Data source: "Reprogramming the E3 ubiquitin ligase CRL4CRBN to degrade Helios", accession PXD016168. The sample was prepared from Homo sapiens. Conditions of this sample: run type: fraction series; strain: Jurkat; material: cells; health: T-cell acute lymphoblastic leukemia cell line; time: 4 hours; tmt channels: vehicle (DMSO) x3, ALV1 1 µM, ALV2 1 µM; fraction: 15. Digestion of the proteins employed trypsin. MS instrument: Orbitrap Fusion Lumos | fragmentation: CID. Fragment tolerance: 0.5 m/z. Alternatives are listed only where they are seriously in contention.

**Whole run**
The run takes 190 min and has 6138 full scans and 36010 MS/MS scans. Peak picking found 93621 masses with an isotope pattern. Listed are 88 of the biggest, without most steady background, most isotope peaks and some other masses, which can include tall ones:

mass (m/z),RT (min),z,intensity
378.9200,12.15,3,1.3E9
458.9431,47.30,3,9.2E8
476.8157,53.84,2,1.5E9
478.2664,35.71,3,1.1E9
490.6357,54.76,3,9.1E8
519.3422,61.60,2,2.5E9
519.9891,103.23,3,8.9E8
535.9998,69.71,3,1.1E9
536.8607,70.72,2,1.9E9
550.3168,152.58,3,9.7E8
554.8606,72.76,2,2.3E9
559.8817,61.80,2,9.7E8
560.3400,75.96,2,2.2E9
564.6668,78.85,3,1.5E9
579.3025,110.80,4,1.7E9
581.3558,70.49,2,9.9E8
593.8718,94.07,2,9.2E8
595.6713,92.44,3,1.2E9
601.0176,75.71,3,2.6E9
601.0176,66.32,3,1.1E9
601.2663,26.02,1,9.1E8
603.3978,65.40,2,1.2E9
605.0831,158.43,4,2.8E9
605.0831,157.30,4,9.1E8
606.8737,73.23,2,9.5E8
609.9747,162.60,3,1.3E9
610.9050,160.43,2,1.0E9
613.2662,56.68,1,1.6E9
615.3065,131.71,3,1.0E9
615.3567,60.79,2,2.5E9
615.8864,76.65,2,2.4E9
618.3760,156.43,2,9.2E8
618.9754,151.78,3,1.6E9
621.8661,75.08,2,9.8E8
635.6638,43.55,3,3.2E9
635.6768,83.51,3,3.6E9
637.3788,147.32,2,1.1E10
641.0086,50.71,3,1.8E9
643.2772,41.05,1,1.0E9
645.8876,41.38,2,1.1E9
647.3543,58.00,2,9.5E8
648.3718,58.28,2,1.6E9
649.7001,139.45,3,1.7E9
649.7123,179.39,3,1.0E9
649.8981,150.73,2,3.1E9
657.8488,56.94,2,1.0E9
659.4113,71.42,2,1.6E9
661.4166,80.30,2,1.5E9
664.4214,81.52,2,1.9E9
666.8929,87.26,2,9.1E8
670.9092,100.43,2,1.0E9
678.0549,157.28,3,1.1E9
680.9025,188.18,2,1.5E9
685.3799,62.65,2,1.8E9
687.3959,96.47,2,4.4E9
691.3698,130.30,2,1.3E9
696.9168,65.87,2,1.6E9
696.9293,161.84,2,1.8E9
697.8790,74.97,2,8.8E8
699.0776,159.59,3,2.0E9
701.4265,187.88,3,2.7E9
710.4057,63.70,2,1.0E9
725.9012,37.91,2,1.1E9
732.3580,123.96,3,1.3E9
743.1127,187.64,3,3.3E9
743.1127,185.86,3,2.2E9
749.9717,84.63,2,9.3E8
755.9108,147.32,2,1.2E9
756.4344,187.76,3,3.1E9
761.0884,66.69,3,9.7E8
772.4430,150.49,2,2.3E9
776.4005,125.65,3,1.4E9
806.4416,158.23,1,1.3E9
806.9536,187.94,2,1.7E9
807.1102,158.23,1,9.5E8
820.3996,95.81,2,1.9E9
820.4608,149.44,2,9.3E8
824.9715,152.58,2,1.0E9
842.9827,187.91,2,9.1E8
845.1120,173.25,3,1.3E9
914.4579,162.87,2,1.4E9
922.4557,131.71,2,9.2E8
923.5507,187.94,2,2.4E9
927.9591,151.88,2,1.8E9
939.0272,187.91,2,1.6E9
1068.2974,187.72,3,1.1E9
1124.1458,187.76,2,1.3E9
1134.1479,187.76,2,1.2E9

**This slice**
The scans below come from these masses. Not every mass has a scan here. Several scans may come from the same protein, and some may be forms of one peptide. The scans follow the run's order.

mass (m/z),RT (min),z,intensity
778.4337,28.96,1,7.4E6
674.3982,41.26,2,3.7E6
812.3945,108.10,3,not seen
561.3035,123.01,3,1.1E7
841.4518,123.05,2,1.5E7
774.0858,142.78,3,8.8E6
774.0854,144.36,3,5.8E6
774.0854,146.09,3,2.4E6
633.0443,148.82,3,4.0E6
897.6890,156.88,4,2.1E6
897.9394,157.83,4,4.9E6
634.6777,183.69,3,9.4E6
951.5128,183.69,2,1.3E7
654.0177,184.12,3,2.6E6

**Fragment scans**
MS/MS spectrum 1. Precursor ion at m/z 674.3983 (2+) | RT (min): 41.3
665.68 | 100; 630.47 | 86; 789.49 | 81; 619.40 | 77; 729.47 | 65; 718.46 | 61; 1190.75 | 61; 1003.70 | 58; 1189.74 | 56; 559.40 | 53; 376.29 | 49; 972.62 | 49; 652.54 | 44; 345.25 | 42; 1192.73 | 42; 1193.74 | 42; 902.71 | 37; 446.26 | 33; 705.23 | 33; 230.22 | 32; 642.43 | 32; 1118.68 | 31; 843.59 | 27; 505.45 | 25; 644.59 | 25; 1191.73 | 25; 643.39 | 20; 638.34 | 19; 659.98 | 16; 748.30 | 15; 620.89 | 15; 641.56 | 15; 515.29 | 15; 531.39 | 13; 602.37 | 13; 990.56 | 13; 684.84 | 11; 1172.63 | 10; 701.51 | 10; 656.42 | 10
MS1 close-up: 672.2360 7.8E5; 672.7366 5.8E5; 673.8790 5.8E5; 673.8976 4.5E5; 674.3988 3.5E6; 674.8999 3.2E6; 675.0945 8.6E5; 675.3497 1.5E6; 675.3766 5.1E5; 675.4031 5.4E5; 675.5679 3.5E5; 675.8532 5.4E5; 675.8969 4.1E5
Rank 1: (tmt)-DTLAVNEK(tmt), probability 0.99
From: Histone-lysine N-methyltransferase SETD2 (SETD2, Q9BYW2)
Fragment assignments:
| m/z | ion |
|---|---|
| 345.25 | b1 |
| 376.29 | y1 |
| 446.26 | b2 |
| 505.45 | y2 |
| 531.39 | a3 |
| 559.40 | b3 |
| 602.37 | y3-NH3 |
| 619.40 | y3 |
| 630.47 | b4 |
| 665.68 | p-H2O^2 |
| 701.51 | y4-NH3 or a5 |
| 718.46 | y4 |
| 729.47 | b5 |
| 789.49 | y5 |
| 843.59 | b6 |
| 902.71 | y6 |
| 972.62 | b7 |
| 1003.70 | y7 |

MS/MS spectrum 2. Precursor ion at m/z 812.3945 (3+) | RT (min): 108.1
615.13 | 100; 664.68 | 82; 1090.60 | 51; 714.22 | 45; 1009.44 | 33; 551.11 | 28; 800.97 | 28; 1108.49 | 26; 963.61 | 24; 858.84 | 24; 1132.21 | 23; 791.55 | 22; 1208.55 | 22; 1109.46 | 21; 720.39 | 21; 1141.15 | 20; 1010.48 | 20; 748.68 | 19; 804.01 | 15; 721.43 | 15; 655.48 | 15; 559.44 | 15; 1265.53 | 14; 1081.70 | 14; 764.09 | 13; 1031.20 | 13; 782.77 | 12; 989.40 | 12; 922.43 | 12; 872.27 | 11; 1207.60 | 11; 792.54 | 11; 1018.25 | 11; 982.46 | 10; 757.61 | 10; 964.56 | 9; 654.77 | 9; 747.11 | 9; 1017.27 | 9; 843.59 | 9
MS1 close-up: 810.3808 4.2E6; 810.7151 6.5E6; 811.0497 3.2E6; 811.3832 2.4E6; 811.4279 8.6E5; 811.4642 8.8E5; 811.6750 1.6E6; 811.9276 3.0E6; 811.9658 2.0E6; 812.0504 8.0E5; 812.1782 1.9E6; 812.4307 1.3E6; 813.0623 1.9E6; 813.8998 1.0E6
Rank 1: (tmt)-GILGYTEHQVVSSDFNSDTH, probability 0.99
From: Glyceraldehyde-3-phosphate dehydrogenase (GAPDH, P04406)
Fragment assignments:
| m/z | ion |
|---|---|
| 551.11 | b8^2 |
| 615.13 | b9^2 |
| 655.48 | b10-H2O^2 |
| 664.68 | b10^2 |
| 714.22 | b11^2 |
| 720.39 | y6 |
| 748.68 | b12-H2O^2 |
| 757.61 | b12^2 |
| 800.97 | b13^2 |
| 858.84 | b14^2 |
| 922.43 | y8 |
| 963.61 | b7 |
| 964.56 | b7 M+1 |
| 989.40 | b16^2 |
| 1009.44 | y9 |
| 1010.48 | y9 M+1 |
| 1108.49 | y10 |
| 1109.46 | y10 M+1 |
| 1207.60 | y11 |

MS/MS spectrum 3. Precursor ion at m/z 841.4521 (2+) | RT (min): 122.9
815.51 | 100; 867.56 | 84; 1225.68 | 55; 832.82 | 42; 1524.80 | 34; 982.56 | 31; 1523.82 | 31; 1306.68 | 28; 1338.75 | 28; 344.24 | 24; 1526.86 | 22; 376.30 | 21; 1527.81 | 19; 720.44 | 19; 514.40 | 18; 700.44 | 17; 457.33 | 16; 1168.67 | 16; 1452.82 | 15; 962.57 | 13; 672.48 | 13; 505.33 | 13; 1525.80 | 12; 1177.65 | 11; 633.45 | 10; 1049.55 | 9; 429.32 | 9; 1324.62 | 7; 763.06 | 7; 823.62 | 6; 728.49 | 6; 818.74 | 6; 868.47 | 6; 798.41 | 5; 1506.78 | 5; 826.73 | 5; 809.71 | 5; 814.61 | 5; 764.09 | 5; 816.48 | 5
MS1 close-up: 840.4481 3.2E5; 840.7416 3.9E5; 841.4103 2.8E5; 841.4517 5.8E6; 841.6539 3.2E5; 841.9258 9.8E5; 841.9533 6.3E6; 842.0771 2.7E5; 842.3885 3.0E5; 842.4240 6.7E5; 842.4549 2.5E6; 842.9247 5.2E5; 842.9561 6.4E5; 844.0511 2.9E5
Rank 1: (tmt)-NLGWDFSQEK(tmt), probability 0.99
From: Histone-lysine N-methyltransferase SETD2 (SETD2, Q9BYW2)
Fragment assignments:
| m/z | ion |
|---|---|
| 344.24 | b1 |
| 376.30 | y1 |
| 429.32 | a2 |
| 457.33 | b2 |
| 505.33 | y2 |
| 514.40 | b3 |
| 633.45 | y3 |
| 672.48 | a4 |
| 700.44 | b4 |
| 720.44 | y4 |
| 798.41 | b5-NH3 |
| 815.51 | b5 |
| 816.48 | b5 M+1 |
| 832.82 | p-H2O^2 |
| 867.56 | y5 |
| 868.47 | y5 M+1 |
| 962.57 | b6 |
| 982.56 | y6 |
| 1049.55 | b7 |
| 1168.67 | y7 |
| 1177.65 | b8 |
| 1225.68 | y8 |
| 1306.68 | b9 |
| 1338.75 | y9 |

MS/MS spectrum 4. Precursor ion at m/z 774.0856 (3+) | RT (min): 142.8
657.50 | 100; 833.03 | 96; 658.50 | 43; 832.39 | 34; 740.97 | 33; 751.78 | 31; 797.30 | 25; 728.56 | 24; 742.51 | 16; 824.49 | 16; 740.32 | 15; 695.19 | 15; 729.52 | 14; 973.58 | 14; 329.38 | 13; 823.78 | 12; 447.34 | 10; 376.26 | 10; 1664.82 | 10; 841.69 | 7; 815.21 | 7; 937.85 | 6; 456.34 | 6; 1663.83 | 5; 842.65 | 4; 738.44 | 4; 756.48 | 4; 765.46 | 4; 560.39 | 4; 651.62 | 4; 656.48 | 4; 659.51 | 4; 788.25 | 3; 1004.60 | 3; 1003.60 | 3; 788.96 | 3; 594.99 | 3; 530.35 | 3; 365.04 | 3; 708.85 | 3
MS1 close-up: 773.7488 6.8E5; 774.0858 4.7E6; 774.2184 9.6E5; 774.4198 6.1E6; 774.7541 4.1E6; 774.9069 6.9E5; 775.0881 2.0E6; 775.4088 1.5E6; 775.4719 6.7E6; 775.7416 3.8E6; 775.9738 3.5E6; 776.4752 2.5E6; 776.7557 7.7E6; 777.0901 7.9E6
Rank 1: (tmt)-IIS(fo)NASC(cam)TTNC(cam)LAPLAK(tmt), probability 0.85
From: Glyceraldehyde-3-phosphate dehydrogenase (GAPDH, P04406)
Fragment assignments:
| m/z | ion |
|---|---|
| 329.38 | y4^2 |
| 365.04 | y5^2 |
| 376.26 | y1 |
| 447.34 | y2 |
| 456.34 | b2 |
| 560.39 | y3 |
| 657.50 | y4 |
| 658.50 | y4 M+1 |
| 728.56 | y5 |
| 729.52 | y5 M+1 |
| 738.44 | b5-H2O |
| 740.32 | b11^2 |
| 756.48 | b5 |
| 797.30 | b12^2 |
| 824.49 | y6-NH3 |
| 832.39 | b13^2 |
| 841.69 | y6 |
| 842.65 | y6 M+1 |
| 1003.60 | b7 |
| 1663.83 | b13 |

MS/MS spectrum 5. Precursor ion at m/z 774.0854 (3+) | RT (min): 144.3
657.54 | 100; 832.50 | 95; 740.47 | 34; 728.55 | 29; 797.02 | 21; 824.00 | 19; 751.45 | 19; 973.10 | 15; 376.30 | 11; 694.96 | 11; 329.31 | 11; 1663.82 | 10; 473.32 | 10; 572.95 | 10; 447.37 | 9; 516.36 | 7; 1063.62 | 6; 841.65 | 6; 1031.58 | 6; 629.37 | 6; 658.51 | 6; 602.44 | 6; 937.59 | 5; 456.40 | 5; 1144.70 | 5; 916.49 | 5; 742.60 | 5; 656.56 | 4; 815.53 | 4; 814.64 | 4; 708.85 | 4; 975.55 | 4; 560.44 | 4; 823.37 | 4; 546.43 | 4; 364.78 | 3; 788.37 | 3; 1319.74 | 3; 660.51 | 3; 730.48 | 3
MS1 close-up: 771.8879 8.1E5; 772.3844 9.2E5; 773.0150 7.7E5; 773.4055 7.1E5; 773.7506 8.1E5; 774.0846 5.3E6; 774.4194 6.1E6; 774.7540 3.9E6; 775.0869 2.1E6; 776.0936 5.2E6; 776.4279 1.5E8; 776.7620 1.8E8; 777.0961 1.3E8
Same precursor as scan 4, but 2 min later. The peaks in common include that scan's y1, y2, y3, y4, y4^2, y5, y5^2 and y6.
Rank 1: (tmt)-IIS(fo)NASC(cam)TTNC(cam)LAPLAK(tmt), probability 0.80
From: Glyceraldehyde-3-phosphate dehydrogenase (GAPDH, P04406), if the peptide is right
Fragment assignments:
| m/z | ion |
|---|---|
| 329.31 | y4^2 |
| 364.78 | y5^2 |
| 376.30 | y1 |
| 447.37 | y2 |
| 456.40 | b2 |
| 560.44 | y3 |
| 657.54 | y4 |
| 658.51 | y4 M+1 |
| 660.51 | b10^2 |
| 728.55 | y5 |
| 730.48 | y11-H2O^2 |
| 740.47 | b11^2 |
| 797.02 | b12^2 |
| 815.53 | a6 |
| 823.37 | b13-H2O^2 |
| 832.50 | b13^2 |
| 841.65 | y6 |
| 937.59 | b15^2 |
| 973.10 | b16^2 |
| 975.55 | a7 |
| 1319.74 | b10 |
| 1663.82 | b13 |

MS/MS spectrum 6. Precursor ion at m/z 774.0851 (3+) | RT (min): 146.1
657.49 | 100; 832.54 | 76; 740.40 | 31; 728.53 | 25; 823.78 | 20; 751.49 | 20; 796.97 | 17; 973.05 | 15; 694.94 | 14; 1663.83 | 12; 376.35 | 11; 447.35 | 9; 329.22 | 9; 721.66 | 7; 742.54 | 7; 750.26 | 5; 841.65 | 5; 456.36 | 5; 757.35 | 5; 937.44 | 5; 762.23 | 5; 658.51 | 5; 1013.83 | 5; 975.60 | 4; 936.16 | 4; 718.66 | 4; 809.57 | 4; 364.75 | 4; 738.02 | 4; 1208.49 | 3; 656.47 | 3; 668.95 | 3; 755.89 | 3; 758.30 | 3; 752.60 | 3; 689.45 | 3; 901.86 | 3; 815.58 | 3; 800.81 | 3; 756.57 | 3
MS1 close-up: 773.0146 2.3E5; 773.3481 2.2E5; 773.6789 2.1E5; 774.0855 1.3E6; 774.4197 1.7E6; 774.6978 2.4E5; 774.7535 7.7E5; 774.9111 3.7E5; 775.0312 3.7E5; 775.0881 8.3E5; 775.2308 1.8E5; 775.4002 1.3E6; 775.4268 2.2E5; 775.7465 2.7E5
The same precursor as scan 4, but 3 min later. Recurring here: that scan's b13^2, y1, y2, y4, y4^2, y5, y5^2 and y6.
Rank 1: (tmt)-IIS(fo)NASC(cam)TTNC(cam)LAPLAK(tmt), probability 0.85
From: Glyceraldehyde-3-phosphate dehydrogenase (GAPDH, P04406)
Fragment assignments:
| m/z | ion |
|---|---|
| 329.22 | y4^2 |
| 364.75 | y5^2 |
| 376.35 | y1 |
| 447.35 | y2 |
| 456.36 | b2 |
| 657.49 | y4 |
| 658.51 | y4 M+1 |
| 728.53 | y5 |
| 740.40 | b11^2 |
| 756.57 | b5 |
| 796.97 | b12^2 |
| 809.57 | y13-H2O^2 |
| 815.58 | a6 |
| 832.54 | b13^2 |
| 841.65 | y6 |
| 937.44 | b15^2 |
| 973.05 | b16^2 |
| 975.60 | a7 |
| 1663.83 | b13 |

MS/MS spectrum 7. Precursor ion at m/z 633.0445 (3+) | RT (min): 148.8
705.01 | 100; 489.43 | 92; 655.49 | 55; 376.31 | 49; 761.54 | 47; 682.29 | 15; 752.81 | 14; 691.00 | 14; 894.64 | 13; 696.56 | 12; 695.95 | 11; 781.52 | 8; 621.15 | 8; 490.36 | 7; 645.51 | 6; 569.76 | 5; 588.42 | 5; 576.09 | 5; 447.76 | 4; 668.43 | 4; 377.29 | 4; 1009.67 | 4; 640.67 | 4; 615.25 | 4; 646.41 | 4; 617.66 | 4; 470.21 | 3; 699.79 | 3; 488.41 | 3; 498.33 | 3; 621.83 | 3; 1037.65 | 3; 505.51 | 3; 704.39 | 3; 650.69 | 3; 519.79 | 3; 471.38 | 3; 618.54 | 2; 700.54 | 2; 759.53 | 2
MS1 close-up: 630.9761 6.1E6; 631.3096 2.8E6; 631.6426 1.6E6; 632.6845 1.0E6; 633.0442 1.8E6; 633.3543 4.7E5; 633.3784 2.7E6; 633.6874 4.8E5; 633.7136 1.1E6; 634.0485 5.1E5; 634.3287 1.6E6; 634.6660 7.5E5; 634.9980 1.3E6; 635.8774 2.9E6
Rank 1: (tmt)-PNNLLLDENGVLK(tmt), probability 0.99
From: Cyclin-dependent kinase 7 (CDK7, P50613)
Fragment assignments:
| m/z | ion |
|---|---|
| 376.31 | y1 |
| 377.29 | y1 M+1 |
| 489.43 | y2 |
| 490.36 | y2 M+1 |
| 505.51 | b7^2 |
| 588.42 | y3 |
| 645.51 | y4 |
| 655.49 | b10^2 |
| 668.43 | b4 |
| 695.95 | b11-H2O^2 |
| 705.01 | b11^2 |
| 752.81 | b12-H2O^2 |
| 759.53 | y5 |
| 761.54 | b12^2 |
| 781.52 | b5 |
| 894.64 | b6 |
| 1009.67 | b7 |

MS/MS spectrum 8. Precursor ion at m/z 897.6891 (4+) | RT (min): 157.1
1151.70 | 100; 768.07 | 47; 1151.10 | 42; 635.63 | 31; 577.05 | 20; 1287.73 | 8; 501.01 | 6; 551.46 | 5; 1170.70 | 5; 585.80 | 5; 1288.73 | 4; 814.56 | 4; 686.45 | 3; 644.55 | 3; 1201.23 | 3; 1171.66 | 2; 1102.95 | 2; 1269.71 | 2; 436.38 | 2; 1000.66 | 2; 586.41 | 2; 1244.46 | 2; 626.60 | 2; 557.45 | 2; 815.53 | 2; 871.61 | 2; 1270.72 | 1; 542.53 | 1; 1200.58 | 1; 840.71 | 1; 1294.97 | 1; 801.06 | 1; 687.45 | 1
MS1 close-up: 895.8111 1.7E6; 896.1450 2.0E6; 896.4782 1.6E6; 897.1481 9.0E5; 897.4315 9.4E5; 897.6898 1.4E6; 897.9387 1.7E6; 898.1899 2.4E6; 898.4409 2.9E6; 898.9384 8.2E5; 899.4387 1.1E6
Rank 1: (tmt)-VEVEQGETSVPPGSALVGPSC(cam)VMDDFRDPQR, probability 0.90
From: Histone-lysine N-methyltransferase SETD2 (SETD2, Q9BYW2)
Fragment assignments:
| m/z | ion |
|---|---|
| 436.38 | b6^2 |
| 551.46 | b8^2 |
| 557.45 | b3 |
| 644.55 | b10^2 |
| 686.45 | b4 |
| 687.45 | b4 M+1 |
| 768.07 | y21^3 |
| 814.56 | b5 |
| 815.53 | b5 M+1 |
| 1000.66 | b7 |
| 1102.95 | y20^2 |
| 1151.10 | y21^2 |
| 1170.70 | b9-H2O |
| 1244.46 | y23^2 |
| 1269.71 | b10-H2O |
| 1287.73 | b10 |
| 1288.73 | b10 M+1 |

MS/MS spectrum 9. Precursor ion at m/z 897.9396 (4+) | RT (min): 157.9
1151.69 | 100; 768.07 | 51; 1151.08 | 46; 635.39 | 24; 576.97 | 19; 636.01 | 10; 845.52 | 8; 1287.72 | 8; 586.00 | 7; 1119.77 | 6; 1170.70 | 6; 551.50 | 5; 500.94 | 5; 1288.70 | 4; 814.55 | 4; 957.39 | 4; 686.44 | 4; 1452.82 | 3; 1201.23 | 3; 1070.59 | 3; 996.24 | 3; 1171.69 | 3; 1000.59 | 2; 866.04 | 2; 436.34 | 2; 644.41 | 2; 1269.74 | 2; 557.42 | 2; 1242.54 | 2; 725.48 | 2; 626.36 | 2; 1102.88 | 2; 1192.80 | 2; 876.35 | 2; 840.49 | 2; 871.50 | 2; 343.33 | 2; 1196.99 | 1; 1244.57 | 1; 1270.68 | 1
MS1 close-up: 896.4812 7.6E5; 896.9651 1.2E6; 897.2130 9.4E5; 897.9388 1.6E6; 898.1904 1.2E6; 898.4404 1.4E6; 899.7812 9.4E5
Rank 1: (tmt)-VEVEQGETSVPPGSALVGPSC(cam)VMDDFRDPQR isolated at M+1, probability 0.90
From: Histone-lysine N-methyltransferase SETD2 (SETD2, Q9BYW2)
Fragment assignments:
| m/z | ion |
|---|---|
| 436.34 | b6^2 |
| 500.94 | b7^2 |
| 557.42 | b3 |
| 635.39 | b10-H2O^2 |
| 644.41 | b10^2 |
| 686.44 | b4 |
| 768.07 | y21^3 |
| 814.55 | b5 |
| 871.50 | b6 |
| 1000.59 | b7 |
| 1151.08 | y21^2 |
| 1170.70 | b9-H2O |
| 1269.74 | b10-H2O |
| 1270.68 | b10-H2O M+1 |
| 1287.72 | b10 |
| 1288.70 | b10 M+1 |

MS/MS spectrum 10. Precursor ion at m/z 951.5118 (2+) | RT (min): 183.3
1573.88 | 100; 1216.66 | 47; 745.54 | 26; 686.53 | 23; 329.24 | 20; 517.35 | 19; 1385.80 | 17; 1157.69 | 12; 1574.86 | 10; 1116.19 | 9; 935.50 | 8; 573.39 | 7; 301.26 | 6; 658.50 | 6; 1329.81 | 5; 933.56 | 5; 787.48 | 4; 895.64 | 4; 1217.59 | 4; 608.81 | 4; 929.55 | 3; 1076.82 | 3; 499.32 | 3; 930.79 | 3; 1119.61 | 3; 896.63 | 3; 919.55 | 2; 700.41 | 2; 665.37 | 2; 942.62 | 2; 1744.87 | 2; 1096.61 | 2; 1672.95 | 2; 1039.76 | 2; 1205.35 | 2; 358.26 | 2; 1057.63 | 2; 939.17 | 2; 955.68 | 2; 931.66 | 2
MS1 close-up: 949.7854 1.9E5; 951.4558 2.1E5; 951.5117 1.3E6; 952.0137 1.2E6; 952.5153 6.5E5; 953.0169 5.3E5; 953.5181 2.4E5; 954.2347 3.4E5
Rank 1: (tmt)-VPFLPGDSDLDQLTR, probability 0.99
From: Cyclin-dependent kinase 7 (CDK7, P50613)
Fragment assignments:
| m/z | ion |
|---|---|
| 301.26 | a1 |
| 329.24 | b1 |
| 499.32 | y4-H2O |
| 517.35 | y4 |
| 573.39 | b3 |
| 608.81 | y11^2 |
| 658.50 | a4 |
| 665.37 | y12^2 |
| 686.53 | b4 |
| 745.54 | y6 |
| 787.48 | y14^2 |
| 929.55 | y8-H2O |
| 942.62 | p-H2O^2 |
| 955.68 | b7 |
| 1119.61 | y10 |
| 1157.69 | b9 |
| 1216.66 | y11 |
| 1217.59 | y11 M+1 |
| 1329.81 | y12 |
| 1385.80 | b11 |
| 1573.88 | y14 |
| 1574.86 | y14 M+1 |

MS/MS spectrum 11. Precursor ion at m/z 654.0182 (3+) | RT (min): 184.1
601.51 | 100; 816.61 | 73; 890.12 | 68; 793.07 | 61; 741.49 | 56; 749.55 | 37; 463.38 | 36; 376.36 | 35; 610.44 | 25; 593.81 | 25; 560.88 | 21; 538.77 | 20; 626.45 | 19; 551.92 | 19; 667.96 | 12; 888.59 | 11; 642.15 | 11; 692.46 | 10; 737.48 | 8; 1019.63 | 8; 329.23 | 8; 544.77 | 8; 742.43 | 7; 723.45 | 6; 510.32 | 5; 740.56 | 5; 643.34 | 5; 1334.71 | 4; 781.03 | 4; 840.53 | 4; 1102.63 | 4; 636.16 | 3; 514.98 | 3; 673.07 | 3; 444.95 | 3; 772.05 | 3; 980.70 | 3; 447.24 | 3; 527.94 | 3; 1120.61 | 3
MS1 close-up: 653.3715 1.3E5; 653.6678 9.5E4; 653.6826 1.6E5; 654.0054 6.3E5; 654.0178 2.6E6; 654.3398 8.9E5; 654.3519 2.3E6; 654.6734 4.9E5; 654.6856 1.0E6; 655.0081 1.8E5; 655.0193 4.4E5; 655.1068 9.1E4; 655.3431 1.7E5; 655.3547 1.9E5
Rank 1: (tmt)-LMSMPVMTVDYSK(tmt), probability 0.99
From: Histone-lysine N-methyltransferase SETD2 (SETD2, Q9BYW2)
Fragment assignments:
| m/z | ion |
|---|---|
| 376.36 | y1 |
| 444.95 | b6^2 |
| 463.38 | y2 |
| 510.32 | b7^2 |
| 527.94 | y7-H2O^2 |
| 551.92 | b8-H2O^2 |
| 560.88 | b8^2 |
| 601.51 | b9-H2O^2 |
| 610.44 | b9^2 |
| 626.45 | y3 |
| 667.96 | b10^2 |
| 692.46 | b4 |
| 723.45 | y4-H2O |
| 740.56 | b11-H2O^2 |
| 741.49 | y4 |
| 742.43 | y4 M+1 |
| 749.55 | b11^2 |
| 793.07 | b12^2 |
| 840.53 | y5 |
| 888.59 | b6 |
| 1019.63 | b7 |
| 1102.63 | b8-H2O |
| 1120.61 | b8 |
| 1334.71 | b10 |

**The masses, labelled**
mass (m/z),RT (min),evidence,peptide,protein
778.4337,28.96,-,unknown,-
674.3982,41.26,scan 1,(tmt)-DTLAVNEK(tmt),SETD2
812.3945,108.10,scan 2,(tmt)-GILGYTEHQVVSSDFNSDTH,GAPDH
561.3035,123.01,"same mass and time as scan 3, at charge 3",(tmt)-NLGWDFSQEK(tmt),SETD2
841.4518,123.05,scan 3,(tmt)-NLGWDFSQEK(tmt),SETD2
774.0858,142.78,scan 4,(tmt)-IIS(fo)NASC(cam)TTNC(cam)LAPLAK(tmt),GAPDH
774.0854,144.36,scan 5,(tmt)-IIS(fo)NASC(cam)TTNC(cam)LAPLAK(tmt) (uncertain),"GAPDH, if the peptide is right"
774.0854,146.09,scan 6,(tmt)-IIS(fo)NASC(cam)TTNC(cam)LAPLAK(tmt),GAPDH
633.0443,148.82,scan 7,(tmt)-PNNLLLDENGVLK(tmt),CDK7
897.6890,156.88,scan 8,(tmt)-VEVEQGETSVPPGSALVGPSC(cam)VMDDFRDPQR,SETD2
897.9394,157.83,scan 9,(tmt)-VEVEQGETSVPPGSALVGPSC(cam)VMDDFRDPQR isolated at M+1,SETD2
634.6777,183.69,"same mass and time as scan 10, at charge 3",(tmt)-VPFLPGDSDLDQLTR,CDK7
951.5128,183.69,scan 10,(tmt)-VPFLPGDSDLDQLTR,CDK7
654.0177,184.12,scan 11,(tmt)-LMSMPVMTVDYSK(tmt),SETD2

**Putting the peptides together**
- Scans 1, 3, 8, 9 and 11: 4 peptides of Histone-lysine N-methyltransferase SETD2 (SETD2, Q9BYW2). These scans cover residues 760-772, 1257-1266, 1379-1386 and 1429-1459 of its 2564 residues.
- Scans 2, 4 and 6: 2 peptides of Glyceraldehyde-3-phosphate dehydrogenase (GAPDH, P04406). These scans cover residues 146-162 and 272-291 of its 335 residues. Scan 5 may belong here too.
- Scans 7 and 10: 2 peptides of Cyclin-dependent kinase 7 (CDK7, P50613). These scans cover residues 140-152 and 210-224 of its 346 residues.